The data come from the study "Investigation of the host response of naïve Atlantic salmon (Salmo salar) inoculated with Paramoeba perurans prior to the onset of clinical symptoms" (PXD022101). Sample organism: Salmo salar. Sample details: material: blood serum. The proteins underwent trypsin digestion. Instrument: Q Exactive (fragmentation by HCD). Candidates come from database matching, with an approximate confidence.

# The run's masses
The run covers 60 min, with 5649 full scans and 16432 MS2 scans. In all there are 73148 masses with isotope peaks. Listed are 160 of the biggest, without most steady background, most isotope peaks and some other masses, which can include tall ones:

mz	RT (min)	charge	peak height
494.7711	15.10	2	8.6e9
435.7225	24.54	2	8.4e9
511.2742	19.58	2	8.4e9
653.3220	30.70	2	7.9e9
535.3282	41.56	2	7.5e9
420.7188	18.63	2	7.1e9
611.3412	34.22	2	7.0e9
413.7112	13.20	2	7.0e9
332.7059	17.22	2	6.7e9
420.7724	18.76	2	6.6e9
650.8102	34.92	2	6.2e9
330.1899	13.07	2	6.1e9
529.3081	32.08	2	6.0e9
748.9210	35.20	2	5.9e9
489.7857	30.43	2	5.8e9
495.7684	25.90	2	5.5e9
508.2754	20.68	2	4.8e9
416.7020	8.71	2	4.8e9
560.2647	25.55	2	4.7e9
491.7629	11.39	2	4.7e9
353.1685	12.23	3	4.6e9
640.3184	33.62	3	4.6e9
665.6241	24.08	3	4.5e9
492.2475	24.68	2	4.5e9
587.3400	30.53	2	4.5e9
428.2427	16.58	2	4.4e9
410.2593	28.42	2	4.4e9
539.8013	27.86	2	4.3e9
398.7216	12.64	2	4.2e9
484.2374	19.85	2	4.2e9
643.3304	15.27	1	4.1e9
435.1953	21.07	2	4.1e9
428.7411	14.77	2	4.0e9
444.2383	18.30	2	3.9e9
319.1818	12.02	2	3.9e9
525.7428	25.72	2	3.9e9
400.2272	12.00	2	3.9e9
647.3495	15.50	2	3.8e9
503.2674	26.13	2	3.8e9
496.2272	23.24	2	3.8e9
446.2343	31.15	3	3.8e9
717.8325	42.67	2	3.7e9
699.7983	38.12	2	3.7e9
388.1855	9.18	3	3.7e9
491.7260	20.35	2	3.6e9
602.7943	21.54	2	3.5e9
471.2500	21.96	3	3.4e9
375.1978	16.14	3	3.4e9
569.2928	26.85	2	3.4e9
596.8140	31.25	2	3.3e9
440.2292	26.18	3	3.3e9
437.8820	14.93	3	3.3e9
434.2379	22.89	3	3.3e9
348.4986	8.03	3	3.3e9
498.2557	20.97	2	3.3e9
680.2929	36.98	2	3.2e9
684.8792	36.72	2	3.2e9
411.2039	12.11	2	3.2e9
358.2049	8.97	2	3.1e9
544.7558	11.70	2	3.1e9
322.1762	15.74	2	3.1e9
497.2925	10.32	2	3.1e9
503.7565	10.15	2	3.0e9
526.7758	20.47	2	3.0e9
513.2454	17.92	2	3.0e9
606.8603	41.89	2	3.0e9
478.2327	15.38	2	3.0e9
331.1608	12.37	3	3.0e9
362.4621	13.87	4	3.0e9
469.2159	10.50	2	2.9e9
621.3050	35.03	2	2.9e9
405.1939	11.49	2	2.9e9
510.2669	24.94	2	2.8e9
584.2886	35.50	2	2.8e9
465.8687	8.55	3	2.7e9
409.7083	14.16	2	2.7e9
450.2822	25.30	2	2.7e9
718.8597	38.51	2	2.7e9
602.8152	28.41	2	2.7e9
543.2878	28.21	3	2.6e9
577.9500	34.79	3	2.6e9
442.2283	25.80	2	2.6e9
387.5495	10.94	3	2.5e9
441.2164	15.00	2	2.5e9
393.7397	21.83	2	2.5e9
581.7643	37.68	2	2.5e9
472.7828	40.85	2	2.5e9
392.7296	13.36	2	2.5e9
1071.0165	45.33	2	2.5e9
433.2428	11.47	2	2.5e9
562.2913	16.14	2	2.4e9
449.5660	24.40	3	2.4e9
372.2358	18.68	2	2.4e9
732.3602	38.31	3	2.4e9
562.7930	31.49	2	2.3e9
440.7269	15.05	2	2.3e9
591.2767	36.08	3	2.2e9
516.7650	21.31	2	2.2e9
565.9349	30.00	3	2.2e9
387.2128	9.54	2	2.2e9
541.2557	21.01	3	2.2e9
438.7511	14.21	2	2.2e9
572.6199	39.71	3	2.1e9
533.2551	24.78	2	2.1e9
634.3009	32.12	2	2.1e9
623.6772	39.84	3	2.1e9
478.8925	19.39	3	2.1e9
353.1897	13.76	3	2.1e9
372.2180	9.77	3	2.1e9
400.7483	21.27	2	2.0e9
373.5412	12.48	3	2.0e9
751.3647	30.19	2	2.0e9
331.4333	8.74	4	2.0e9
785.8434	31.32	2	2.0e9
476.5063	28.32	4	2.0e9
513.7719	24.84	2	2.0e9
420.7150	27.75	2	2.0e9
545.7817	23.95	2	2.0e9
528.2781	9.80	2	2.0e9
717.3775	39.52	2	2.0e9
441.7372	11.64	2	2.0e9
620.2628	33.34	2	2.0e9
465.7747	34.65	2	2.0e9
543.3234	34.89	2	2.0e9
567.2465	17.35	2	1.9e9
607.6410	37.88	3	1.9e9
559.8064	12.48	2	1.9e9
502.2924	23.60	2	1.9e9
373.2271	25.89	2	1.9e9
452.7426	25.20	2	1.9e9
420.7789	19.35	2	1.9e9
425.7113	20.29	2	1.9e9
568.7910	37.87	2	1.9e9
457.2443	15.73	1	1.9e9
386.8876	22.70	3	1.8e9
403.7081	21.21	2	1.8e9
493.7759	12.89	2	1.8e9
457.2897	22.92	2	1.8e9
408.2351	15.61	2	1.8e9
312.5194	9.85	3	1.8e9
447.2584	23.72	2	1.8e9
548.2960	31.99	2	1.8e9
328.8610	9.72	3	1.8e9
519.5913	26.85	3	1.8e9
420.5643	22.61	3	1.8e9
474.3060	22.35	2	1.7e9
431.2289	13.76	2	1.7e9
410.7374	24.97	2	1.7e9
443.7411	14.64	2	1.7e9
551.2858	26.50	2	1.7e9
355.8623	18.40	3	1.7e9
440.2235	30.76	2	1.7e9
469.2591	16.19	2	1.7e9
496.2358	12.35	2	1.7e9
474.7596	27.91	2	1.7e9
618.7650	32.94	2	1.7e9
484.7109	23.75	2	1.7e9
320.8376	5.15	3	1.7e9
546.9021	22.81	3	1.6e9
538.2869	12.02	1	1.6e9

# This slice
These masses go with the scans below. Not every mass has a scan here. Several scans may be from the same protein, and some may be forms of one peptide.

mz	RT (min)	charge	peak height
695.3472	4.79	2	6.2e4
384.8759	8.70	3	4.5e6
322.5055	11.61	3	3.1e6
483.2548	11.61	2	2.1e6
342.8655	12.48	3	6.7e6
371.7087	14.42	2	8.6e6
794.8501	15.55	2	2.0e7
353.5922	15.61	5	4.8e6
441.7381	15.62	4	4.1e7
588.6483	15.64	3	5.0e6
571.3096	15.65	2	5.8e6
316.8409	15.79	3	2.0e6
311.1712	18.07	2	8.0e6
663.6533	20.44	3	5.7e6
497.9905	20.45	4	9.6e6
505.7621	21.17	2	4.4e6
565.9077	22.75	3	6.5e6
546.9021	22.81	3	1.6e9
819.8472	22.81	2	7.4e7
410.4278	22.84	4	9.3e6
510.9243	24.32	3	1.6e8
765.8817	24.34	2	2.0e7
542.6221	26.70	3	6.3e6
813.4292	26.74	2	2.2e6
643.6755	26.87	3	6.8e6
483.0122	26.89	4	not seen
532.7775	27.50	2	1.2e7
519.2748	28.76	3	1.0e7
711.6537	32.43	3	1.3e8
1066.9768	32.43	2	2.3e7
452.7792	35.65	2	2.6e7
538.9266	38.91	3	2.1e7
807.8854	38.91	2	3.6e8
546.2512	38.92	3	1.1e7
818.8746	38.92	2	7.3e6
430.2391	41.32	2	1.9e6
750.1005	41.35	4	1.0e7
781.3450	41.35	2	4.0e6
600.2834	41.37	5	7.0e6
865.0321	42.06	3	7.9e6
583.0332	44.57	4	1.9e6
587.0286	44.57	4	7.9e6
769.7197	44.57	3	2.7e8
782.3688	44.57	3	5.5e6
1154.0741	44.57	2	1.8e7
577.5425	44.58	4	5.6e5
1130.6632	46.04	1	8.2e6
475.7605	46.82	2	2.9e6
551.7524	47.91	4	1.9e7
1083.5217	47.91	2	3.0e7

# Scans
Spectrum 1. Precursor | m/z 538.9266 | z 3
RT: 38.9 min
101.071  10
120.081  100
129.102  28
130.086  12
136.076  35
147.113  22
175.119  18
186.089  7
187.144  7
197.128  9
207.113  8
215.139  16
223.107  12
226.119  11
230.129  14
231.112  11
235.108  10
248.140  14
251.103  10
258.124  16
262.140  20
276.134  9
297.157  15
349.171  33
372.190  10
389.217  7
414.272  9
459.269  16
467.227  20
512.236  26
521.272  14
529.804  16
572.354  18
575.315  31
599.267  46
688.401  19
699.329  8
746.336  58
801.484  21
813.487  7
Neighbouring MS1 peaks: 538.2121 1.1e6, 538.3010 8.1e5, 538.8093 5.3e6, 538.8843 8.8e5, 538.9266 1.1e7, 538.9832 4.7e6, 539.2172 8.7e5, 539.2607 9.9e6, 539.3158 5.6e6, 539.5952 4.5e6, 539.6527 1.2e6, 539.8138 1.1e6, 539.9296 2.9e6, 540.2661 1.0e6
Peak assignments: y1 = 147.113, y2 = 262.140, y3 = 349.171, y4 = 512.236, y5 = 599.267, y6 = 746.336, b7 = 699.329, y1-18 = 129.102, y1-17 = 130.086, b5-18 = 467.227, a2 = 215.139, int. AN = 186.089, int. FS-28 = 207.113, int. SY-28 = 223.107, int. FS = 235.108, int. SY = 251.103, Imm-F = 120.081, Imm-Y = 136.076
Leading candidate: ELANGVDAVFSYSDK (prob. 99%)
Source protein: Hemopexin (hpxb, A0A1S3MVQ2)

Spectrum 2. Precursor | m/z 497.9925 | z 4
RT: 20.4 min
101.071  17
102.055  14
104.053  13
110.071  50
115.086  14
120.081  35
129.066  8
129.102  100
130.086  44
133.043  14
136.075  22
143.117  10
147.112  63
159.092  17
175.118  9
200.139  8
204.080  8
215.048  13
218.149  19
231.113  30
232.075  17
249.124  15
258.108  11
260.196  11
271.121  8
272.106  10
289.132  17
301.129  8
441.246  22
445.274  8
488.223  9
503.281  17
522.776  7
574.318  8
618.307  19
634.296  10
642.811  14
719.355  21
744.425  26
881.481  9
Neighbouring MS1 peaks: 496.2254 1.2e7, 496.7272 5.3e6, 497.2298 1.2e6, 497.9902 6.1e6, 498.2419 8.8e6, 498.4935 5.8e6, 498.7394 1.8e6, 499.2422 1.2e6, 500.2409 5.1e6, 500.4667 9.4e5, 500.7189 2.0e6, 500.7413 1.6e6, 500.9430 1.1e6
Peak assignments: y1 = 147.112, y2 = 218.149, y4 = 445.274, y5 = 574.318, y7 = 744.425, y8 = 881.481, y8^2 = 441.246, y9^2 = 522.776, b2 = 232.075, b4 = 488.223, y1-18 = 129.102, y1-17 = 130.086, y2-18 = 200.139, y11-17^2 = 642.811, a2 = 204.080, int. QE = 258.108, int. C(cam)K = 289.132, int. YH = 301.129, Imm-Q = 101.071, Imm-E = 102.055, Imm-H = 110.071, Imm-C(cam) = 133.043, Imm-Y = 136.075
Leading candidate: AC(cam)KQEAQEYHGIENLAK (prob. 99%)
Source protein: Complement component C8 beta chain (c8b, A0A1S3R506)

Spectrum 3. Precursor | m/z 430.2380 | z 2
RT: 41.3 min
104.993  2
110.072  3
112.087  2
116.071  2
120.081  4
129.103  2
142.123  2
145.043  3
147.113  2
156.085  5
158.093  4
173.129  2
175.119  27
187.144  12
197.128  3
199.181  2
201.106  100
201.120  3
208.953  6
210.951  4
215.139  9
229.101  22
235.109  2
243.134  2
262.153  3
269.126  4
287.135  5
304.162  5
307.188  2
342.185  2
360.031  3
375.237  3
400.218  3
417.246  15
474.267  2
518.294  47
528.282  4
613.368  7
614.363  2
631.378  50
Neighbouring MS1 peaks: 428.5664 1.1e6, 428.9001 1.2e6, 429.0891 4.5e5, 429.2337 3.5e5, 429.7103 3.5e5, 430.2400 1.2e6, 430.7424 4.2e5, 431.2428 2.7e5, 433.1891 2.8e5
Peak assignments: y1 = 147.113, y4 = 417.246, y5 = 518.294, y6 = 631.378, b2 = 229.101, b3 = 342.185, y1-18 = 129.103, y4-17 = 400.218, y6-18 = 613.368, y6-18^2 = 307.188, a2 = 201.106, int. LT-28 = 187.144, int. LT-18 = 197.128, int. LT = 215.139
Leading candidate: PMLTNGVK (prob. 95%)
Source protein: Class I histocompatibility antigen, F10 alpha chain isoform X1 (LOC106588377, A0A1S3PZX3)

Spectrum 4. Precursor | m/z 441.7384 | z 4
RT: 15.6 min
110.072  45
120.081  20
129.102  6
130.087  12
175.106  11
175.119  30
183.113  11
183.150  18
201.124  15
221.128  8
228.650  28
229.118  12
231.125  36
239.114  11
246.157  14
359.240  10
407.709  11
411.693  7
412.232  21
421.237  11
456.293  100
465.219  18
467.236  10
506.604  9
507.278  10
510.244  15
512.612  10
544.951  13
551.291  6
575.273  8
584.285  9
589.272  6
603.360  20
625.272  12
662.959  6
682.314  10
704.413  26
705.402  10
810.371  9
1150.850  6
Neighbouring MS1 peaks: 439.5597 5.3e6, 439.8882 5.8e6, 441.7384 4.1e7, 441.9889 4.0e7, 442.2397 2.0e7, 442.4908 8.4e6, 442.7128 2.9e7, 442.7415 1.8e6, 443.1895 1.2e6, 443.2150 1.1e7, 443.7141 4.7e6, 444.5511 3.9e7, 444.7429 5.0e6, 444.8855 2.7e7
Peak assignments: y1 = 175.119, y2 = 246.157, y3 = 359.240, y4 = 456.293, y4^2 = 228.650, y5 = 603.360, y6 = 704.413, y7^2 = 421.237, y13^3 = 512.612, b2 = 229.118, y7-18^2 = 412.232, a2 = 201.124, int. TH = 239.114, int. DTHR = 510.244, Imm-H = 110.072, Imm-F = 120.081
Leading candidate: LDTHRDGKHTFPIAR (prob. 99%)
Source protein: Hemopexin (hpxb, A0A1S3MVQ2)

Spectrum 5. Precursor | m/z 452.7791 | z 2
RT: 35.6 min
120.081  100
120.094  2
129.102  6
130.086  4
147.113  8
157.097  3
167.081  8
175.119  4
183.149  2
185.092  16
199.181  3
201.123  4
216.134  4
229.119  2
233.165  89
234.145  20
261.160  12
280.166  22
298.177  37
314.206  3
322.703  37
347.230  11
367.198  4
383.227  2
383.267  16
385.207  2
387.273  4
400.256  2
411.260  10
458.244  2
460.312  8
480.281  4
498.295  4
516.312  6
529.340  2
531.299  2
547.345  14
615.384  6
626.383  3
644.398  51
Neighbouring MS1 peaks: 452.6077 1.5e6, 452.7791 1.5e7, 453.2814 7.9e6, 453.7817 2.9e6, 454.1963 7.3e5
Peak assignments: y1 = 147.113, y2 = 234.145, y3 = 347.230, y4 = 460.312, y5 = 547.345, y6 = 644.398, y6^2 = 322.703, b2 = 261.160, y1-18 = 129.102, y1-17 = 130.086, y2-18 = 216.134, y5-18 = 529.340, y6-18 = 626.383, a2 = 233.165, int. PS-28 = 157.097, int. PS-18 = 167.081, int. PS = 185.092, int. SL = 201.123, int. PSL-18 = 280.166, int. PSL = 298.177, int. SLI = 314.206, int. PSLI = 411.260, int. PSLIS = 498.295, Imm-F = 120.081
Leading candidate: LFPSLISK (prob. 99%)
Source protein: Multiple inositol polyphosphate phosphatase 1 (LOC106577007, A0A1S3N460)

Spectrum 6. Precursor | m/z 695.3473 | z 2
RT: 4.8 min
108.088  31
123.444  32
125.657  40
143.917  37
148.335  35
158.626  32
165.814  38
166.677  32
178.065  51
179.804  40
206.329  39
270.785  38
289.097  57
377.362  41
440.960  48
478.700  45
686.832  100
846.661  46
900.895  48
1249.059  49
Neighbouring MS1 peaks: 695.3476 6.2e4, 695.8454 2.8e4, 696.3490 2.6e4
Peak assignments: -
Leading candidate: unidentified

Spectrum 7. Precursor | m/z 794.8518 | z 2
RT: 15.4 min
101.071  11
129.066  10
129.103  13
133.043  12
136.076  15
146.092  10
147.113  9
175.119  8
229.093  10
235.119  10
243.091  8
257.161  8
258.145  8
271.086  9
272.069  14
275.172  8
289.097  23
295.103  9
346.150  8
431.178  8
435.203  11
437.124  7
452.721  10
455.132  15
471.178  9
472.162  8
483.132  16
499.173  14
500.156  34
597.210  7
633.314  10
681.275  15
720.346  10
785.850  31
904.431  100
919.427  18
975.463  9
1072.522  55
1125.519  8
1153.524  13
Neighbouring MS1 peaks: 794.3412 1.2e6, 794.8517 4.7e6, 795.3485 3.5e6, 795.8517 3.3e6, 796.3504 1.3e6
Peak assignments: y1 = 175.119, y6 = 633.314, y7 = 720.346, y9 = 904.431, y9^2 = 452.721, y10 = 975.463, y11 = 1072.522, b2 = 289.097, b2-18 = 271.086, b2-17 = 272.069, b4-18 = 499.173, b4-17 = 500.156, b5-17 = 597.210, a1 = 101.071, prec-18^2 = 785.850, int. NN = 229.093, Imm-C(cam) = 133.043
Leading candidate: QC(cam)NNPAPSSGGIAC(cam)R (prob. 99%)
Source protein: Complement component C8 beta chain (c8b, A0A1S3R506)

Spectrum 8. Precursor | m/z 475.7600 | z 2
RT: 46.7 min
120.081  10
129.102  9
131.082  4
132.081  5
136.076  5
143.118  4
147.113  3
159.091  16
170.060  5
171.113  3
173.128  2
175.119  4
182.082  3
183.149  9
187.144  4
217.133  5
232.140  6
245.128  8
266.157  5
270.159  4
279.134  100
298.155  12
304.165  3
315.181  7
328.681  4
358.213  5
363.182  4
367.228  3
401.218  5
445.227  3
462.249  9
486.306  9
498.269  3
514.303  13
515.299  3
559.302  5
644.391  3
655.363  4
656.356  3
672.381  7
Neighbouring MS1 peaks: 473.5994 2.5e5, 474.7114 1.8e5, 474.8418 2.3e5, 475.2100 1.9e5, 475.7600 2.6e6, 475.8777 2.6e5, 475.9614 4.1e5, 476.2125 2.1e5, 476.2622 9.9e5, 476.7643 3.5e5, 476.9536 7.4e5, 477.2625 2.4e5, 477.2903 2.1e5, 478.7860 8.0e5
Peak assignments: y1 = 182.082, y2 = 279.134, b2 = 315.181, b3 = 462.249, b4 = 559.302, b5 = 672.381, b2-17 = 298.155, b3-17 = 445.227, b5-17 = 655.363, a5 = 644.391, int. FP-28 = 217.133, int. FP = 245.128, int. FPI = 358.213, int. KFPI = 486.306, Imm-F = 120.081, Imm-Y = 136.076, Imm-W = 159.091
Leading candidate: WKFPIPY (prob. 95%)
Source protein: Meprin A subunit (mep1a.2, A0A1S3MAL5)

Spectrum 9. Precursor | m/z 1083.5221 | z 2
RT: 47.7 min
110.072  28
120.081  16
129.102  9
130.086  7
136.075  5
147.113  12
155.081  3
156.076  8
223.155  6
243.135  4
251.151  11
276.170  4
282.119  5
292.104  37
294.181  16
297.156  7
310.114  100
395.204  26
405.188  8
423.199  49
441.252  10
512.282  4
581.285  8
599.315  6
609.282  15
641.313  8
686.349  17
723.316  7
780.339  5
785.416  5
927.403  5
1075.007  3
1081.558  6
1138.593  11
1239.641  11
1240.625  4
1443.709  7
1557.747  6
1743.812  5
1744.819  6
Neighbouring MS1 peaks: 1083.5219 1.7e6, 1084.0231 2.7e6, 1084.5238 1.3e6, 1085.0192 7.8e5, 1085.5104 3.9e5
Peak assignments: y1 = 147.113, y2 = 294.181, y3 = 441.252, y4 = 512.282, y5 = 599.315, y6 = 686.349, y7 = 785.416, y10 = 1081.558, y11 = 1138.593, y12 = 1239.641, y14 = 1443.709, y15 = 1557.747, b3 = 310.114, b4 = 423.199, b5 = 609.282, b6 = 723.316, b7 = 780.339, b8 = 927.403, y1-18 = 129.102, y1-17 = 130.086, y2-18 = 276.170, b3-18 = 292.104, b4-18 = 405.188, a3 = 282.119, a4 = 395.204, a5 = 581.285, prec-17^2 = 1075.007, int. GP = 155.081, int. HL-28 = 223.155, int. HL = 251.151, int. PAQ = 297.156, Imm-H = 110.072, Imm-F = 120.081
Leading candidate: GDHLWNGFTGPAQVSSAFFK (prob. 99%)
Source protein: Hemopexin (hpxb, A0A1S3MVQ2)

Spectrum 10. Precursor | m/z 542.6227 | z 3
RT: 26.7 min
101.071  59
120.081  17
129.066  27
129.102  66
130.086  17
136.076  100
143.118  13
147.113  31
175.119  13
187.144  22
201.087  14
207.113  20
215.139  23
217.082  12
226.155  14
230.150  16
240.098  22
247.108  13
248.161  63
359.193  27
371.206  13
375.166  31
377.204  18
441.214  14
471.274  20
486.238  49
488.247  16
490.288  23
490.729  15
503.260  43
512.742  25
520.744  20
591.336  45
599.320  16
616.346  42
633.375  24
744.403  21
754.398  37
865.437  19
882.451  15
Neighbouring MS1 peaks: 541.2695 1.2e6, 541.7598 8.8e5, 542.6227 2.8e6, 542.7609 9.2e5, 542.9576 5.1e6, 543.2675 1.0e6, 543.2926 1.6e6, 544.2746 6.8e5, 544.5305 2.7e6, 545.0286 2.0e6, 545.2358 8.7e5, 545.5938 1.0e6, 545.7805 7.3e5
Peak assignments: y1 = 147.113, y2 = 248.161, y3 = 377.204, y4 = 490.288, y5 = 591.336, y6 = 754.398, y7 = 882.451, b2 = 226.155, b4 = 503.260, b5 = 616.346, b6 = 744.403, y1-18 = 129.102, y1-17 = 130.086, y2-18 = 230.150, y3-18 = 359.193, y7-17 = 865.437, b3-18 = 371.206, b4-17 = 486.238, b5-17 = 599.320, int. TL-28 = 187.144, int. TL = 215.139, int. PYN = 375.166, int. PYNL = 488.247, Imm-Q = 101.071, Imm-Y = 136.076
Leading candidate: KPYNLQQYTLETK (prob. 99%)
Source protein: Complement component C8 beta chain (c8b, A0A1S3R506)

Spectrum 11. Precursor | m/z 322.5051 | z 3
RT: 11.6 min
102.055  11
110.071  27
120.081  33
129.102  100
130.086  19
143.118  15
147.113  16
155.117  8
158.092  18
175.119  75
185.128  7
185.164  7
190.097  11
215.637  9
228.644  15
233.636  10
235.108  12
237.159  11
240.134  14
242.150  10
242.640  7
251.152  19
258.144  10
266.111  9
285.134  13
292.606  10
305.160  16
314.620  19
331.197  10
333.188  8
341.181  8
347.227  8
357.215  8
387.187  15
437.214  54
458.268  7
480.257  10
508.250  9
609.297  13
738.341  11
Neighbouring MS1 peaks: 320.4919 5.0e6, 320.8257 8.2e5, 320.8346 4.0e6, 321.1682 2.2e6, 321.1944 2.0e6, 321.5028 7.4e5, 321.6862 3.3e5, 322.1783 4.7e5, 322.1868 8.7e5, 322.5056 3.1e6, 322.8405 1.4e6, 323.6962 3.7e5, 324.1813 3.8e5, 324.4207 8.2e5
Peak assignments: y1 = 175.119, y3 = 437.214, y4 = 508.250, y5 = 609.297, y6 = 738.341, b3 = 357.215, y1-17 = 158.092, y2-17 = 305.160, Imm-E = 102.055, Imm-F = 120.081
Leading candidate: VKETADFR (prob. 98%)
Source protein: Filamin-A isoform X1 (LOC100380643, A0A1S3LGS3)

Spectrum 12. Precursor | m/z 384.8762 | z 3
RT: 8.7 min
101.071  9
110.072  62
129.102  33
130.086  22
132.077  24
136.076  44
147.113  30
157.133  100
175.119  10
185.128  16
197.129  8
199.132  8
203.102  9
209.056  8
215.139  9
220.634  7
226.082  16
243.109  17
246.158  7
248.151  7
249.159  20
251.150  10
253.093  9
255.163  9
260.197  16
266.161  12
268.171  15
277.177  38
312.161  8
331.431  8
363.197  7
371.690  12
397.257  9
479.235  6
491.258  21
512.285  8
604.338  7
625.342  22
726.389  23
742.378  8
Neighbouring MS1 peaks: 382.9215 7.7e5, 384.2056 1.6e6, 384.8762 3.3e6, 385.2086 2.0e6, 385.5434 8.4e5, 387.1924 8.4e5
Peak assignments: y1 = 147.113, y2 = 260.197, y3 = 397.257, y3^2 = 199.132, y6 = 625.342, y7 = 726.389, b2 = 185.128, y1-18 = 129.102, y1-17 = 130.086, a2 = 157.133, int. NQ = 243.109, int. HI = 251.150, Imm-Q = 101.071, Imm-H = 110.072
Leading candidate: ALNQTGGNHIK (prob. 99%)
Source protein: Filamin-A isoform X1 (LOC100380643, A0A1S3LGS3)

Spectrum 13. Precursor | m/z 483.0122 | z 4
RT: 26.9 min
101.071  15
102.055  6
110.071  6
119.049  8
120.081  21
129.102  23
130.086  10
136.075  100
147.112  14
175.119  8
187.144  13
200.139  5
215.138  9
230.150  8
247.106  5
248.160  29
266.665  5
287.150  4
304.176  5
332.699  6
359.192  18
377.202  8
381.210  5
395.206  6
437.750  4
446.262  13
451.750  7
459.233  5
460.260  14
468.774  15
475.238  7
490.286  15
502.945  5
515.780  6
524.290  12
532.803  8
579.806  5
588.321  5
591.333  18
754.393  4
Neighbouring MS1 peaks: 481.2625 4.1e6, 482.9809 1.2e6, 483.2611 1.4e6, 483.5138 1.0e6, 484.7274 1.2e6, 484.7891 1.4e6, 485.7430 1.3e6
Relative to scan 10, the neutral mass is about 303.17 Da heavier. Recurring here: that scan's y1, y2, y3, y4, y5 and y6.
Peak assignments: y1 = 147.112, y2 = 248.160, y3 = 377.202, y4 = 490.286, y5 = 591.333, y6 = 754.393, b2 = 304.176, b7^2 = 460.260, b8^2 = 524.290, b9^2 = 588.321, y1-18 = 129.102, y1-17 = 130.086, y2-18 = 230.150, y3-18 = 359.192, b2-17 = 287.150, b6-17^2 = 395.206, b7-17^2 = 451.750, b8-17^2 = 515.780, b9-17^2 = 579.806, int. TL-28 = 187.144, int. TL = 215.138, Imm-Q = 101.071, Imm-E = 102.055, Imm-F = 120.081, Imm-Y = 136.075
Leading candidate: FRKPYNLQQYTLETK (prob. 99%)
Source protein: Complement component C8 beta chain (c8b, A0A1S3R506)

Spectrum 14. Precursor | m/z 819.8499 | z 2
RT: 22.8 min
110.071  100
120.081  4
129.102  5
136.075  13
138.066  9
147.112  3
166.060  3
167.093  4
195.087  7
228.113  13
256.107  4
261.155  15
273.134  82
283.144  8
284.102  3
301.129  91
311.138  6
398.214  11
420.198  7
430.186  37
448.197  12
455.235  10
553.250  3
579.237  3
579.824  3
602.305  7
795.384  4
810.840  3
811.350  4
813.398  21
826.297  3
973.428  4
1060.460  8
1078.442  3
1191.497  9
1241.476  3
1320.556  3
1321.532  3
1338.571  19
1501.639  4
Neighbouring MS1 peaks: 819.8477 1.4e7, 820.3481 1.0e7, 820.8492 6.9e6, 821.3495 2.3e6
Peak assignments: y1 = 147.112, y3 = 261.155, y4 = 398.214, y5 = 455.235, y6 = 602.305, y8 = 813.398, y9 = 973.428, y10 = 1060.460, y11 = 1191.497, y12 = 1338.571, y13 = 1501.639, b2 = 301.129, b3 = 448.197, b4 = 579.237, b6 = 826.297, b10 = 1241.476, y1-18 = 129.102, y12-18 = 1320.556, y12-17 = 1321.532, b3-18 = 430.186, a2 = 273.134, a3 = 420.198, prec-18^2 = 810.840, int. GH-28 = 167.093, int. GH = 195.087, int. YF-28 = 283.144, int. YF = 311.138, int. PNFGH = 553.250, Imm-H = 110.071, Imm-F = 120.081, Imm-Y = 136.075
Leading candidate: HYFMSC(cam)PNFGHGGK (prob. 99%)
Source protein: Hemopexin (hpxb, A0A1S3MVQ2)

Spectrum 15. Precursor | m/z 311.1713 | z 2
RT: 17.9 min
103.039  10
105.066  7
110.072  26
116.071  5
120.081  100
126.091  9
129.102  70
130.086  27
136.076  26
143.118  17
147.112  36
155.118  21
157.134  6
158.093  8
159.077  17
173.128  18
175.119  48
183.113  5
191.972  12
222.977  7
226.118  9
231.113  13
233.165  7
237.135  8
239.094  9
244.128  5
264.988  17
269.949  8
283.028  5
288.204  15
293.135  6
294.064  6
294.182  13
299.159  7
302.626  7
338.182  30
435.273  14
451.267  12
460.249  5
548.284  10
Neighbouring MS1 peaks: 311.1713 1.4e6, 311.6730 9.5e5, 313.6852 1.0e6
Peak assignments: -
Leading candidate: no reliable match

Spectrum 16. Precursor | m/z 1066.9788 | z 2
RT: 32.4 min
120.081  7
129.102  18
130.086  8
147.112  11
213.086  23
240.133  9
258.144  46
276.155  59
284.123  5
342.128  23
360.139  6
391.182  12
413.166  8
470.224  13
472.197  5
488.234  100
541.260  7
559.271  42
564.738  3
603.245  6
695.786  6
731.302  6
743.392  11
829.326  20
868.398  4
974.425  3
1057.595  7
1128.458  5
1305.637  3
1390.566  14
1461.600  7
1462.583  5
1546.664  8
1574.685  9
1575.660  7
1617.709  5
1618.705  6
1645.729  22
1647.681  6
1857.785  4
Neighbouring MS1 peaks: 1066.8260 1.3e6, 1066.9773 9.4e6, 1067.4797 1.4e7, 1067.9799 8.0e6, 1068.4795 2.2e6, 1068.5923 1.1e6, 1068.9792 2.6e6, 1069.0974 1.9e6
Peak assignments: y1 = 147.112, y2 = 276.155, y3 = 391.182, y4 = 488.234, y5 = 559.271, y7 = 743.392, y15^2 = 868.398, b7 = 829.326, b10^2 = 564.738, b12 = 1390.566, b12^2 = 695.786, b13 = 1461.600, b13^2 = 731.302, b14 = 1574.685, b15 = 1645.729, b17 = 1857.785, y1-18 = 129.102, y1-17 = 130.086, y2-18 = 258.144, y4-18 = 470.224, y5-18 = 541.260, int. PD = 213.086, int. APD = 284.123, int. PDE = 342.128, int. APDE = 413.166, Imm-F = 120.081
Leading candidate: ANPDRC(cam)DGIEFDAIAPDEK (prob. 99%)
Source protein: Hemopexin (hpxb, A0A1S3MVQ2)

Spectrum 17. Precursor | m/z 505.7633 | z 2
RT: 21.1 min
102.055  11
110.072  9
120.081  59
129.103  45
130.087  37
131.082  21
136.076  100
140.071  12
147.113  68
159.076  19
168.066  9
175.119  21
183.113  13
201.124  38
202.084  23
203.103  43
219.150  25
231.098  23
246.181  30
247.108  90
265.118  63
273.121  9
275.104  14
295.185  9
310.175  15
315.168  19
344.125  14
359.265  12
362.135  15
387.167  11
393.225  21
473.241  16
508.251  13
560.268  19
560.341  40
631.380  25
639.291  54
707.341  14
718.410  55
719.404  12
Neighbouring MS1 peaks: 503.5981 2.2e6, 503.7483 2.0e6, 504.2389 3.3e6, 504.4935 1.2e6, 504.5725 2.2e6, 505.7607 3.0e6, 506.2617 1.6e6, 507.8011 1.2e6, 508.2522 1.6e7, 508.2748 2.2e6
Peak assignments: y1 = 147.113, y2 = 246.181, y3 = 359.265, y5 = 560.341, y6 = 631.380, y7 = 718.410, y1-18 = 129.103, y1-17 = 130.087, b2-18 = 275.104, b3-18 = 362.135, a1 = 102.055, a2 = 265.118, int. SA-28 = 131.082, int. SA = 159.076, int. SN = 202.084, int. ASN = 273.121, int. SNL = 315.168, Imm-Y = 136.076
Leading candidate: EYSASNLVK (prob. 95%)
Source protein: WD repeat-containing protein 1 isoform X1 (LOC106583413, A0A1S3P5Z1)

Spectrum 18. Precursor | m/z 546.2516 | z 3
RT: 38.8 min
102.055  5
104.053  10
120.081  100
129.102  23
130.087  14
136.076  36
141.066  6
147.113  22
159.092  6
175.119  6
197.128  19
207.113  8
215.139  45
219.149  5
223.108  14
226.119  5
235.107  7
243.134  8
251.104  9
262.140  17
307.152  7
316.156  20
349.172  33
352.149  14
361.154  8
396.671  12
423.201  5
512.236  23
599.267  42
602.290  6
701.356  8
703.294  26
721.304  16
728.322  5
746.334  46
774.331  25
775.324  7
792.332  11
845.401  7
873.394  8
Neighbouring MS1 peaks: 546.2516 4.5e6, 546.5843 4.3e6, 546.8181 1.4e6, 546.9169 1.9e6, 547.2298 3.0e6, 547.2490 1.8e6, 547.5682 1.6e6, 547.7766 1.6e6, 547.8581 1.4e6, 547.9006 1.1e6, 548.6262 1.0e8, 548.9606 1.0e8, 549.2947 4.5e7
Against scan 1, the neutral mass is about 21.97 Da heavier. The peaks in common include scan 1's y1, y2, y3, y4, y5 and y6.
Peak assignments: y1 = 147.113, y2 = 262.140, y3 = 349.172, y4 = 512.236, y5 = 599.267, y6 = 746.334, y7 = 845.401, y7^2 = 423.201, b2 = 243.134, y1-18 = 129.102, y1-17 = 130.087, y6-18 = 728.322, b8-17 = 775.324, a1 = 102.055, a2 = 215.139, int. FS-28 = 207.113, int. SY-28 = 223.108, int. FS = 235.107, int. SY = 251.104, Imm-F = 120.081, Imm-Y = 136.076
Leading candidate: ELANGVDAVFSYSDK with a sodium ion in place of a proton (+21.982 Da); the site is not settled (prob. 90%)
Source protein: Hemopexin (hpxb, A0A1S3MVQ2)

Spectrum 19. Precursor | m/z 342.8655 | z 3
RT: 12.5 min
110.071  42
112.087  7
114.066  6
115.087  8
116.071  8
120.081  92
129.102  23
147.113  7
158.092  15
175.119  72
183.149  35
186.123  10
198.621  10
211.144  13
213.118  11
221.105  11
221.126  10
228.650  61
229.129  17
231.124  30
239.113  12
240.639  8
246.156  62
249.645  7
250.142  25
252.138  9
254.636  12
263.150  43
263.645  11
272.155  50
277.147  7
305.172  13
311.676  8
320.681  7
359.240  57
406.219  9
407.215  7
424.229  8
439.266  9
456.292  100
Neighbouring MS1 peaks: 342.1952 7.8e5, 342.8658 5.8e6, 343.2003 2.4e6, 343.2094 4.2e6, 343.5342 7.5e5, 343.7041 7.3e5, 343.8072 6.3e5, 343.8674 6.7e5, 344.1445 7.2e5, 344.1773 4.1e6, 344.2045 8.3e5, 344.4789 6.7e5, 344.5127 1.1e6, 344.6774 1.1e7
Compared with scan 4, this peptide measures about 737.35 Da lighter. Recurring here: scan 4's y1, y2, y3, y4 and y4^2.
Peak assignments: y1 = 175.119, y2 = 246.156, y3 = 359.240, y4 = 456.292, y4^2 = 228.650, b2 = 186.123, b4 = 424.229, y1-17 = 158.092, y2-17 = 229.129, y4-17 = 439.266, b3-18 = 305.172, b4-18 = 406.219, b5-18^2 = 277.147, int. PI-28 = 183.149, int. PI = 211.144, int. HT-18 = 221.105, int. HT = 239.113, Imm-H = 110.071, Imm-R-17 = 112.087, Imm-F = 120.081
Leading candidate: GKHTFPIAR (prob. 99%)
Source protein: Hemopexin (hpxb, A0A1S3MVQ2)

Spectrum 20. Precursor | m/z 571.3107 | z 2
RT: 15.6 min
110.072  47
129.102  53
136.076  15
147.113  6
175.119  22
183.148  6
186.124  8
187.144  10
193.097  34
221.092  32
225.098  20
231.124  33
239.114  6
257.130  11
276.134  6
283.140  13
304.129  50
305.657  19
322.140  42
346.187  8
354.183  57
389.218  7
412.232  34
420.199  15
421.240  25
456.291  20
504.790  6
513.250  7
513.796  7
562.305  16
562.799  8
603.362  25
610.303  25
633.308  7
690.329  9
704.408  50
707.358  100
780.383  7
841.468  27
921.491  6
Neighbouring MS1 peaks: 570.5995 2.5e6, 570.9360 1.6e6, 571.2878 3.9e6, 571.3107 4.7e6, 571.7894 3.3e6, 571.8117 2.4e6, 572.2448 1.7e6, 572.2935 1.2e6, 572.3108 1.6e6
Against scan 4, this peptide measures about 622.32 Da lighter. Shared peaks include scan 4's y1, y4, y5, y6 and y7^2.
Peak assignments: y1 = 175.119, y4 = 456.291, y5 = 603.362, y6 = 704.408, y7 = 841.468, y7^2 = 421.240, y9^2 = 513.796, y7-18^2 = 412.232, y9-18^2 = 504.790, b3-18 = 283.140, b4-18 = 420.199, prec-18^2 = 562.305, prec-17^2 = 562.799, Imm-H = 110.072
Leading candidate: DGKHTFPIAR (prob. 99%)
Source protein: Hemopexin (hpxb, A0A1S3MVQ2)
Further peaks fit a co-eluting peptide: GYTLPPHNSR (2+, m/z 571.29): b2 = 221.092, b3 = 322.140, y4 = 513.250, y5 = 610.303, y6 = 707.358, y8 = 921.491

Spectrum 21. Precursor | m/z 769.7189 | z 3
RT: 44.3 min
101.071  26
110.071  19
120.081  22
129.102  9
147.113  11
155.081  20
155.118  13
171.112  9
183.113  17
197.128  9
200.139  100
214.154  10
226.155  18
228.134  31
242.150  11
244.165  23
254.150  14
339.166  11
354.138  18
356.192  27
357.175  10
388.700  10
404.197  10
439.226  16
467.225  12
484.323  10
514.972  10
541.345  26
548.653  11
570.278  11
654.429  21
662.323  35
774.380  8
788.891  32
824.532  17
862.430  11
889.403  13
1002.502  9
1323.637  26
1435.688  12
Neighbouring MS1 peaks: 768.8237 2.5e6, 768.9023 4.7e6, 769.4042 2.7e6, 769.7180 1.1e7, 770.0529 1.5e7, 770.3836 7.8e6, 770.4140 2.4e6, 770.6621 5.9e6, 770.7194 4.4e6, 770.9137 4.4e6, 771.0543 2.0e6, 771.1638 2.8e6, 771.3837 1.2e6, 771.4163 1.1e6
Peak assignments: y1 = 147.113, y2 = 244.165, y3 = 404.197, y7 = 774.380, y8 = 889.403, y10^2 = 570.278, y12 = 1323.637, y12^2 = 662.323, y15^2 = 788.891, y16^2 = 862.430, b2 = 228.134, b3 = 356.192, y1-18 = 129.102, y2-18 = 226.155, b3-17 = 339.166, a2 = 200.139, int. PG = 155.081, int. AV = 171.112, int. VP = 197.128, int. IQ-28 = 214.154, int. IQ = 242.150, int. PGV = 254.150, int. QLD = 357.175, Imm-Q = 101.071, Imm-H = 110.071, Imm-F = 120.081
Leading candidate: NIQLDFPGVPSHLDAAVEC(cam)PK (prob. 99%)
Source protein: Hemopexin (hpxb, A0A1S3MVQ2)

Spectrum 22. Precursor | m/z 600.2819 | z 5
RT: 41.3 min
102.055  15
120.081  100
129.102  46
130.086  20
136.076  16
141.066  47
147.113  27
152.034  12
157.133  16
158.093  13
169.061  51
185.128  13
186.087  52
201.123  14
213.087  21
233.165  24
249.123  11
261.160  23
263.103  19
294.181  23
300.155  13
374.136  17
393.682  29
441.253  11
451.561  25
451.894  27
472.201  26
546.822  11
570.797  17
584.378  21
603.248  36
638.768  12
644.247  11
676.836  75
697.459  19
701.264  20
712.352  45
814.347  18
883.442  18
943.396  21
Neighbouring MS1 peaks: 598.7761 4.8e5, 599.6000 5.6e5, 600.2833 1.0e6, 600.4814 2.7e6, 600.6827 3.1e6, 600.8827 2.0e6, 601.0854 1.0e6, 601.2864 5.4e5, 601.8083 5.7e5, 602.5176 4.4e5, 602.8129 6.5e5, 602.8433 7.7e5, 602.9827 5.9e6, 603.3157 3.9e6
Peak assignments: y1 = 147.113, y2 = 294.181, y3 = 441.253, y7 = 883.442, y9^2 = 570.797, y11^2 = 676.836, y11^3 = 451.561, y12^2 = 712.352, b2 = 186.087, y1-18 = 129.102, y1-17 = 130.086, b2-17 = 169.061, a2 = 158.093, int. AI-28 = 157.133, int. AI = 185.128, int. PD = 213.087, int. TF = 249.123, int. FD = 263.103, int. GIE = 300.155, int. PDRC(cam)D = 644.247, int. PDRC(cam)DG = 701.264, Imm-E = 102.055, Imm-F = 120.081, y11^3 M+1 = 451.894
Leading candidate: ANPDRC(cam)DGIEFDAIAPDEKGHTFFFK (prob. 90%)
Source protein: Hemopexin (hpxb, A0A1S3MVQ2)

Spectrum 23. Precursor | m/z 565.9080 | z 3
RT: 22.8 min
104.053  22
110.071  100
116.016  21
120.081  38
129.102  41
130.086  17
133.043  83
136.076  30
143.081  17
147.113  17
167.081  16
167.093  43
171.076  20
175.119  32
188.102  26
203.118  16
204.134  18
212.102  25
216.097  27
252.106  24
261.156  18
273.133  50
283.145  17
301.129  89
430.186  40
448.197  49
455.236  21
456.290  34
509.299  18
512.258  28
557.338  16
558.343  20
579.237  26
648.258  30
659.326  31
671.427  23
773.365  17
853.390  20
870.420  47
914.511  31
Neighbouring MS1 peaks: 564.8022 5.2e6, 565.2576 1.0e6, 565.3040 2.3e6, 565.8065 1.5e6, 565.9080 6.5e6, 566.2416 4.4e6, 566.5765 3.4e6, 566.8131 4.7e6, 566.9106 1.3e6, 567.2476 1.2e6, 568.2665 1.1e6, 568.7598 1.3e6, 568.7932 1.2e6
Compared with scan 14, the neutral mass is about 57.02 Da heavier. The peaks in common include that scan's b2, b3, b4, y1 and y3. Shifted by that mass: scan 14's y4 to 455.236, y5 to 512.258, y6 to 659.326, y8 to 870.420.
Peak assignments: y1 = 147.113, y2 = 204.134, y3 = 261.156, y4 = 455.236, y5 = 512.258, y6 = 659.326, y7 = 773.365, y8 = 870.420, b2 = 301.129, b3 = 448.197, b4 = 579.237, y1-18 = 129.102, y1-17 = 130.086, y8-17 = 853.390, b3-18 = 430.186, b5-18 = 648.258, a2 = 273.133, int. PN = 212.102, Imm-M = 104.053, Imm-H = 110.071, Imm-F = 120.081, Imm-C(cam) = 133.043, Imm-Y = 136.076
Leading candidate: HYFMSC(cam)PNFGH(cam)GGK (prob. 90%)
Source protein: Hemopexin (hpxb, A0A1S3MVQ2)

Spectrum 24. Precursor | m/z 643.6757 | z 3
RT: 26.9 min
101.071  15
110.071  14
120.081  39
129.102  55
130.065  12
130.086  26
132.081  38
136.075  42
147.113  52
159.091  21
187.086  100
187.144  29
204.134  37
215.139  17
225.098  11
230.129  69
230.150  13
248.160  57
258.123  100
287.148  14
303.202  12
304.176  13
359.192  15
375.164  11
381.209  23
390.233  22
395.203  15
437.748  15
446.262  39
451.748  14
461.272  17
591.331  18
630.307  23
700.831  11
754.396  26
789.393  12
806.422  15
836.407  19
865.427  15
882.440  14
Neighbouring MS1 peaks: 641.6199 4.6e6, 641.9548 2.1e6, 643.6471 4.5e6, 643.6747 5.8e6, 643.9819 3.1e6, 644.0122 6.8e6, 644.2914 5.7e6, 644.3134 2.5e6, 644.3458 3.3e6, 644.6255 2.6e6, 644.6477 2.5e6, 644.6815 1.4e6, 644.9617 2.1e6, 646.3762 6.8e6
The same neutral mass as scan 13, at another charge and at about the same time. Shared peaks include that scan's b2, y1, y2, y5 and y6.
Peak assignments: y1 = 147.113, y2 = 248.160, y5 = 591.331, y6 = 754.396, b2 = 304.176, b6 = 806.422, y1-18 = 129.102, y1-17 = 130.086, y2-18 = 230.150, y3-18 = 359.192, y7-17 = 865.427, b2-17 = 287.148, b6-17 = 789.393, b6-17^2 = 395.203, b7-17^2 = 451.748, int. PYN = 375.164, Imm-Q = 101.071, Imm-F = 120.081, Imm-Y = 136.075
Leading candidate: FRKPYNLQQYTLETK (prob. 99%)
Source protein: Complement component C8 beta chain (c8b, A0A1S3R506)

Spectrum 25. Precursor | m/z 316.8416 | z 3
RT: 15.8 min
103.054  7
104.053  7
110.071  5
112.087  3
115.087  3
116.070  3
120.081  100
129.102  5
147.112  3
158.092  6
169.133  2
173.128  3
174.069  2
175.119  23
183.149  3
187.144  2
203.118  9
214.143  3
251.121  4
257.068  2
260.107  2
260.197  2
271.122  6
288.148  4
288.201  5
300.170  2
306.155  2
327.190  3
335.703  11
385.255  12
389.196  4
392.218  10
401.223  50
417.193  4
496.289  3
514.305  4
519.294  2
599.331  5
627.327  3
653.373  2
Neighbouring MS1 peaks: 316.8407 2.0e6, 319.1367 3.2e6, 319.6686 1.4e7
Peak assignments: y1 = 175.119, y2 = 288.201, y3 = 385.255, y5^2 = 335.703, y6^2 = 401.223, y1-17 = 158.092, y4-18 = 496.289, y5-17 = 653.373, y5-17^2 = 327.190, y6-18^2 = 392.218, a2 = 251.121, int. MR = 288.148, int. MRE = 417.193, Imm-M = 104.053, Imm-R-17 = 112.087, Imm-F = 120.081
Leading candidate: FMREPIR (prob. 99%)
Source protein: RNA helicase (eif4a2, A0A1S3LW88)

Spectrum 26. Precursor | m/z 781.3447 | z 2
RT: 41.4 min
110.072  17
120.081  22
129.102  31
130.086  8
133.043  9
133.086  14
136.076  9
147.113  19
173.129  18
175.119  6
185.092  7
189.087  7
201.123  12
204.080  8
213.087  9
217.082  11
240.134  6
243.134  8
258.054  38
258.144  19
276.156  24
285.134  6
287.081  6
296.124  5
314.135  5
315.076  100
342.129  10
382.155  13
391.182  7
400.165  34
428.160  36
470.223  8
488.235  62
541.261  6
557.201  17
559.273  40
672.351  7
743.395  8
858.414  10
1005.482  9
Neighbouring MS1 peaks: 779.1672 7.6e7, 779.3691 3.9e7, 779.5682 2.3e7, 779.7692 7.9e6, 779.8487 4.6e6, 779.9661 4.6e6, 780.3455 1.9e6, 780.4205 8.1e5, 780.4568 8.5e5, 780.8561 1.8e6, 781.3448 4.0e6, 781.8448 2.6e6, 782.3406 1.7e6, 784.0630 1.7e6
Against scan 16, this peptide measures about 571.27 Da lighter. Recurring here: scan 16's y1, y2, y3, y4, y5 and y7. Shifted by that mass: scan 16's b7 to 258.054 (b2 here).
Peak assignments: y1 = 147.113, y2 = 276.156, y3 = 391.182, y4 = 488.235, y5 = 559.273, y6 = 672.351, y7 = 743.395, y8 = 858.414, y9 = 1005.482, b2 = 258.054, b3 = 315.076, b4 = 428.160, b5 = 557.201, y1-18 = 129.102, y1-17 = 130.086, y2-18 = 258.144, y4-18 = 470.223, y5-18 = 541.261, a1 = 133.043, a3 = 287.081, a4 = 400.165, int. PD-28 = 185.092, int. PD = 213.087, int. IE = 243.134, int. PDE = 342.129, Imm-F = 120.081
Leading candidate: C(cam)D(-h2o)GIEFDAIAPDEK (prob. 90%)
Source protein: Hemopexin (hpxb, A0A1S3MVQ2)

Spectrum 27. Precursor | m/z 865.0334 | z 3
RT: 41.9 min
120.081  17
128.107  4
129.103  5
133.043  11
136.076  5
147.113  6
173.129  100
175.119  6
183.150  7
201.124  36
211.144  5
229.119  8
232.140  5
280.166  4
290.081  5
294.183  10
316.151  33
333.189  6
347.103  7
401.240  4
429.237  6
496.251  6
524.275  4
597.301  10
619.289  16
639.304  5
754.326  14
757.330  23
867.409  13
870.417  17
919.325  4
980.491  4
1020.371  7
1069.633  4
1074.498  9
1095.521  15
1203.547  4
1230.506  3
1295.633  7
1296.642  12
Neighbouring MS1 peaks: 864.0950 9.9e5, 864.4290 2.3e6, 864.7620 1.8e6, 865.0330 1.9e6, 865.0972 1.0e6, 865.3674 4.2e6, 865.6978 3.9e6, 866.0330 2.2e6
Peak assignments: y1 = 175.119, y2 = 232.140, y3 = 333.189, y4 = 496.251, y5 = 597.301, y6 = 757.330, y7 = 870.417, y9 = 1074.498, y10 = 1203.547, b7 = 919.325, b8 = 1020.371, b10 = 1230.506, int. C(cam)EG = 347.103, Imm-F = 120.081, Imm-C(cam) = 133.043, Imm-Y = 136.076
Leading candidate: FDC(cam)THEETPLC(cam)EGFLC(cam)TYTGR (prob. 99%)
Source protein: Complement component C8 beta chain (c8b, A0A1S3R506)

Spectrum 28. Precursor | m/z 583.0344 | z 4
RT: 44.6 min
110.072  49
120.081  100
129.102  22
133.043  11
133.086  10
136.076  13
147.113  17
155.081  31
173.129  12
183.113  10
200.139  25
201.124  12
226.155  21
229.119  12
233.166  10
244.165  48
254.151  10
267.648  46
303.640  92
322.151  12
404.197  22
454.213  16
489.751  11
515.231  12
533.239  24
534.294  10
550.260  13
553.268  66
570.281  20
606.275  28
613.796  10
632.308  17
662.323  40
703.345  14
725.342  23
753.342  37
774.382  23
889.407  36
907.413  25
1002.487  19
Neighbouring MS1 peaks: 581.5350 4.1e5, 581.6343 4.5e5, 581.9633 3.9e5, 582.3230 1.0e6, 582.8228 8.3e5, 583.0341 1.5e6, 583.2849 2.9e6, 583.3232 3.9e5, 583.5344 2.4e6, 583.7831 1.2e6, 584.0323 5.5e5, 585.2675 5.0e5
Compared with scan 21, the neutral mass is about 21.97 Da heavier. Recurring here: that scan's y1, y2, y3, y7, y8, y10^2 and y12^2.
Peak assignments: y1 = 147.113, y2 = 244.165, y3 = 404.197, y4 = 533.239, y5 = 632.308, y6 = 703.345, y7 = 774.382, y8 = 889.407, y9 = 1002.487, y10^2 = 570.281, y11^2 = 613.796, y12^2 = 662.323, y1-18 = 129.102, y2-18 = 226.155, y4-18 = 515.231, a2 = 200.139, int. PG = 155.081, int. LD-28 = 201.124, int. LD = 229.119, int. PGV = 254.151, int. PSH = 322.151, int. PSHLD = 550.260, Imm-H = 110.072, Imm-F = 120.081, Imm-C(cam) = 133.043
Leading candidate: NIQLDFPGVPSHLDAAVEC(cam)PK and a sodium ion in place of a proton (+21.982 Da), position not fixed by the fragments (prob. 90%)
Source protein: Hemopexin (hpxb, A0A1S3MVQ2)

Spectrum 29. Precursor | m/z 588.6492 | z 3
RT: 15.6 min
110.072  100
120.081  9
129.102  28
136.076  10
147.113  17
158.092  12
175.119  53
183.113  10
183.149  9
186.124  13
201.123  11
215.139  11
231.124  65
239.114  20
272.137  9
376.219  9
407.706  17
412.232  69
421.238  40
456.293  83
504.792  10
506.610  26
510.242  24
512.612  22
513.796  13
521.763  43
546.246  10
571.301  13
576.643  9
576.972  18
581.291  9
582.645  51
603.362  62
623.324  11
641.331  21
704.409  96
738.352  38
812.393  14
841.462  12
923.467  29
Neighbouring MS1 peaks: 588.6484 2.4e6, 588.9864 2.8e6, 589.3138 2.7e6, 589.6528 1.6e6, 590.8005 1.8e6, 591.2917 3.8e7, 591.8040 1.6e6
The same neutral mass as scan 4, in a different charge state and at about the same time. The peaks in common include scan 4's y1, y4, y5, y6, y7^2 and y13^3.
Peak assignments: y1 = 175.119, y4 = 456.293, y5 = 603.362, y6 = 704.409, y7 = 841.462, y7^2 = 421.238, y9^2 = 513.796, y13^3 = 512.612, b5 = 623.324, b6 = 738.352, b8 = 923.467, b10^2 = 581.291, y1-17 = 158.092, y7-18^2 = 412.232, y9-18^2 = 504.792, b9-18^2 = 521.763, a2 = 201.123, prec-18^3 = 582.645, int. GK = 186.124, int. TH = 239.114, int. RD = 272.137, int. DTHR = 510.242, Imm-H = 110.072, Imm-F = 120.081
Leading candidate: LDTHRDGKHTFPIAR (prob. 99%)
Source protein: Hemopexin (hpxb, A0A1S3MVQ2)

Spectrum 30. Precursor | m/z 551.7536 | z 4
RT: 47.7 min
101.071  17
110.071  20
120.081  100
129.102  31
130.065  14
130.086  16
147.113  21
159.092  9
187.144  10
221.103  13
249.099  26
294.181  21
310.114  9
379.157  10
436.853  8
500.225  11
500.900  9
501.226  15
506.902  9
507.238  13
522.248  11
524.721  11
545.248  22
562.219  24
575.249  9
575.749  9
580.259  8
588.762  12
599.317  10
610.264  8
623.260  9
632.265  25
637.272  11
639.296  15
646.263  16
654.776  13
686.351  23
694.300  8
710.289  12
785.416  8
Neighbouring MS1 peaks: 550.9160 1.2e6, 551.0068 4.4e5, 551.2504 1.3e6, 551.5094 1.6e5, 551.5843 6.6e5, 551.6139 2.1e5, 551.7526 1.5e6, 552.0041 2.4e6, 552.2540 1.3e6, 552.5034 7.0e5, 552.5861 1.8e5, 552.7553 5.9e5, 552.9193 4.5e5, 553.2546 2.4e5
Peak assignments: -
Leading candidate: not identified

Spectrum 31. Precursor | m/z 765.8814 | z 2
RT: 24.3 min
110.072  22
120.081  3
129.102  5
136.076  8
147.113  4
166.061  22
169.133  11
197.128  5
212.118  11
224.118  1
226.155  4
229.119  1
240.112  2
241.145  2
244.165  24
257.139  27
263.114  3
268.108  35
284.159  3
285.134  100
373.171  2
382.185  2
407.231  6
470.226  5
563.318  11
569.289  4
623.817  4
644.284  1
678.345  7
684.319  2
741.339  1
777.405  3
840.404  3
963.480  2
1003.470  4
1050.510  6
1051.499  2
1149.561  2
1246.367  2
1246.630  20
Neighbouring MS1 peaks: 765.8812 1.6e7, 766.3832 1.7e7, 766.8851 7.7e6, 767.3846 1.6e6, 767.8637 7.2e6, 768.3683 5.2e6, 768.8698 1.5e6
Peak assignments: y1 = 147.113, y2 = 244.165, y3 = 407.231, y5 = 563.318, y6 = 678.345, y9 = 963.480, y10 = 1050.510, y12 = 1246.630, y12^2 = 623.817, b2 = 285.134, b3 = 382.185, y1-18 = 129.102, y2-18 = 226.155, b13-17^2 = 684.319, a2 = 257.139, int. PV-28 = 169.133, int. PV = 197.128, int. EV = 229.119, int. PVS = 284.159, int. VSGE = 373.171, int. PVSGE = 470.226, int. PVSGEV = 569.289, Imm-H = 110.072, Imm-F = 120.081, Imm-Y = 136.076
Leading candidate: FHPVSGEVN(deam)GVYPK (prob. 99%)
Source protein: Hemopexin (hpxb, A0A1S3MVQ2)

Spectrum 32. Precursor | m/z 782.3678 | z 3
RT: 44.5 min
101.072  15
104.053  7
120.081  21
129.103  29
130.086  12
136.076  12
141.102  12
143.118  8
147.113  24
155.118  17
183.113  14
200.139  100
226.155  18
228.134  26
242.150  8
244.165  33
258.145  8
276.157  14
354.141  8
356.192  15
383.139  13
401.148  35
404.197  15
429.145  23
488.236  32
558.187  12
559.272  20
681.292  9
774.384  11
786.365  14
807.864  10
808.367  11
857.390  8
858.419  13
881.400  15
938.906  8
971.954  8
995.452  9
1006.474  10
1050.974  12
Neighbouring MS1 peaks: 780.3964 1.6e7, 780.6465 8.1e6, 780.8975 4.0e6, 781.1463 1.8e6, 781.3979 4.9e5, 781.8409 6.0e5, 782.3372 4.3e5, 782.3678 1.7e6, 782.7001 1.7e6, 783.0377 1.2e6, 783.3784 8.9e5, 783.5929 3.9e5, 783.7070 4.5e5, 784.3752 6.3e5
Compared with scan 21, the neutral mass is about 37.95 Da heavier. The peaks in common include scan 21's b2, b3, y1, y2, y3 and y7. Shifted by that mass, divided by the ion's charge: that scan's y12^2 to 681.292, y15^2 to 807.864, y16^2 to 881.400.
Peak assignments: y1 = 147.113, y2 = 244.165, y3 = 404.197, y7 = 774.384, y12^2 = 681.292, y15^2 = 807.864, y16^2 = 881.400, y17^2 = 938.906, y18^2 = 995.452, b2 = 228.134, b3 = 356.192, b14^2 = 786.365, b16^2 = 857.390, y1-18 = 129.103, y1-17 = 130.086, y2-18 = 226.155, y19-17^2 = 1050.974, a2 = 200.139, int. IQ = 242.150, Imm-Q = 101.072, Imm-F = 120.081, y15^2 M+1 = 808.367
Leading candidate: NIQLDFPGVPSHLDAAVEC(cam)PK plus a calcium ion in place of two protons (+37.947 Da), site not determined (prob. 90%)
Source protein: Hemopexin (hpxb, A0A1S3MVQ2)

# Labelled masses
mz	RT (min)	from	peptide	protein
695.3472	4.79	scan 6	unknown	-
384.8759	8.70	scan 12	ALNQTGGNHIK	Filamin-A isoform X1 (A0A1S3LGS3)
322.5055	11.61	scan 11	VKETADFR	Filamin-A isoform X1 (A0A1S3LGS3)
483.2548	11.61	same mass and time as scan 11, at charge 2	VKETADFR	Filamin-A isoform X1 (A0A1S3LGS3)
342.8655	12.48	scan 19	GKHTFPIAR	hpxb
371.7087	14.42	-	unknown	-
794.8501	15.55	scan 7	QC(cam)NNPAPSSGGIAC(cam)R	c8b
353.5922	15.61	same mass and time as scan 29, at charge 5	LDTHRDGKHTFPIAR	hpxb
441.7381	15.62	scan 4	LDTHRDGKHTFPIAR	hpxb
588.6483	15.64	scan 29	LDTHRDGKHTFPIAR	hpxb
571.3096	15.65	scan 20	DGKHTFPIAR	hpxb
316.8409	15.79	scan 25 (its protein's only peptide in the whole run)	FMREPIR	eif4a2 (rests on one peptide)
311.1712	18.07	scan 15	unknown	-
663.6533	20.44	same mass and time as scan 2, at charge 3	AC(cam)KQEAQEYHGIENLAK	c8b
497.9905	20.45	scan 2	AC(cam)KQEAQEYHGIENLAK	c8b
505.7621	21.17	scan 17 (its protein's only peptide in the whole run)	EYSASNLVK	WD repeat-containing protein 1 isoform X1 (A0A1S3P5Z1) (rests on one peptide)
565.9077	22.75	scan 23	HYFMSC(cam)PNFGH(cam)GGK	hpxb
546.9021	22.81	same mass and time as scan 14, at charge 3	HYFMSC(cam)PNFGHGGK	hpxb
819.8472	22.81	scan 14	HYFMSC(cam)PNFGHGGK	hpxb
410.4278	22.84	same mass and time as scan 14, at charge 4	HYFMSC(cam)PNFGHGGK	hpxb
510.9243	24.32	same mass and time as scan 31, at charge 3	FHPVSGEVN(deam)GVYPK	hpxb
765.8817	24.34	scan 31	FHPVSGEVN(deam)GVYPK	hpxb
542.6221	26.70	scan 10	KPYNLQQYTLETK	c8b
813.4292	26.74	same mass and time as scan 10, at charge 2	KPYNLQQYTLETK	c8b
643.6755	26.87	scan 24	FRKPYNLQQYTLETK	c8b
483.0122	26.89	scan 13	FRKPYNLQQYTLETK	c8b
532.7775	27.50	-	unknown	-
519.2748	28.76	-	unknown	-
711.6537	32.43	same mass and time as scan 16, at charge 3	ANPDRC(cam)DGIEFDAIAPDEK	hpxb
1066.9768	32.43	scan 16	ANPDRC(cam)DGIEFDAIAPDEK	hpxb
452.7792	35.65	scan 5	LFPSLISK	Multiple inositol polyphosphate phosphatase 1 (A0A1S3N460)
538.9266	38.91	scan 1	ELANGVDAVFSYSDK	hpxb
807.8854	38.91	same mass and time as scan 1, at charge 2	ELANGVDAVFSYSDK	hpxb
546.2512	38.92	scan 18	ELANGVDAVFSYSDK, carrying a sodium ion in place of a proton (+21.982 Da) at an undetermined site	hpxb
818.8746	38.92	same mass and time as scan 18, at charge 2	ELANGVDAVFSYSDK plus a sodium ion in place of a proton (+21.982 Da), site not determined	hpxb
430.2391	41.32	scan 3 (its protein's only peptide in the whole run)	PMLTNGVK	Class I histocompatibility antigen, F10 alpha chain isoform X1 (A0A1S3PZX3) (rests on one peptide)
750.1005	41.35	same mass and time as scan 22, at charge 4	ANPDRC(cam)DGIEFDAIAPDEKGHTFFFK	hpxb
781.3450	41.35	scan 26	C(cam)D(-h2o)GIEFDAIAPDEK	hpxb
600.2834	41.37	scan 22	ANPDRC(cam)DGIEFDAIAPDEKGHTFFFK	hpxb
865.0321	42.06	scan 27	FDC(cam)THEETPLC(cam)EGFLC(cam)TYTGR	c8b
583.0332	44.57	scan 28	NIQLDFPGVPSHLDAAVEC(cam)PK with a sodium ion in place of a proton (+21.982 Da) (unlocalised)	hpxb
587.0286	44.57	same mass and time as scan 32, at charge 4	NIQLDFPGVPSHLDAAVEC(cam)PK plus a calcium ion in place of two protons (+37.947 Da), site not determined	hpxb
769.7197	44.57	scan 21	NIQLDFPGVPSHLDAAVEC(cam)PK	hpxb
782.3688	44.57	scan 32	NIQLDFPGVPSHLDAAVEC(cam)PK plus a calcium ion in place of two protons (+37.947 Da), site not determined	hpxb
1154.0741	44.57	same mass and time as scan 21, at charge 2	NIQLDFPGVPSHLDAAVEC(cam)PK	hpxb
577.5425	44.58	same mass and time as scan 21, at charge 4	NIQLDFPGVPSHLDAAVEC(cam)PK	hpxb
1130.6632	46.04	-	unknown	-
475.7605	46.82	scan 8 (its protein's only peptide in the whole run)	WKFPIPY	mep1a.2 (rests on one peptide)
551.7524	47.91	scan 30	unknown	-
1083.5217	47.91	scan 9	GDHLWNGFTGPAQVSSAFFK	hpxb

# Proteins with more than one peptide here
- Scans 1, 4, 9, 14, 16, 18, 19, 20, 21, 22, 23, 26, 28, 29, 31 and 32: 11 peptides of Hemopexin (hpxb, A0A1S3MVQ2). These scans cover residues 43-88, 140-160, 218-231, 235-248, 279-293 and 297-311 of its 440 residues.
- Scans 2, 7, 10, 13, 24 and 27: 5 peptides of Complement component C8 beta chain (c8b, A0A1S3R506). These scans cover residues 763-783, 812-828, 861-875 and 1218-1232 of its 1242 residues.
- Scans 11 and 12: 2 peptides of Filamin-A isoform X1 (LOC100380643, A0A1S3LGS3). These scans cover residues 497-504 and 1193-1203 of its 2573 residues.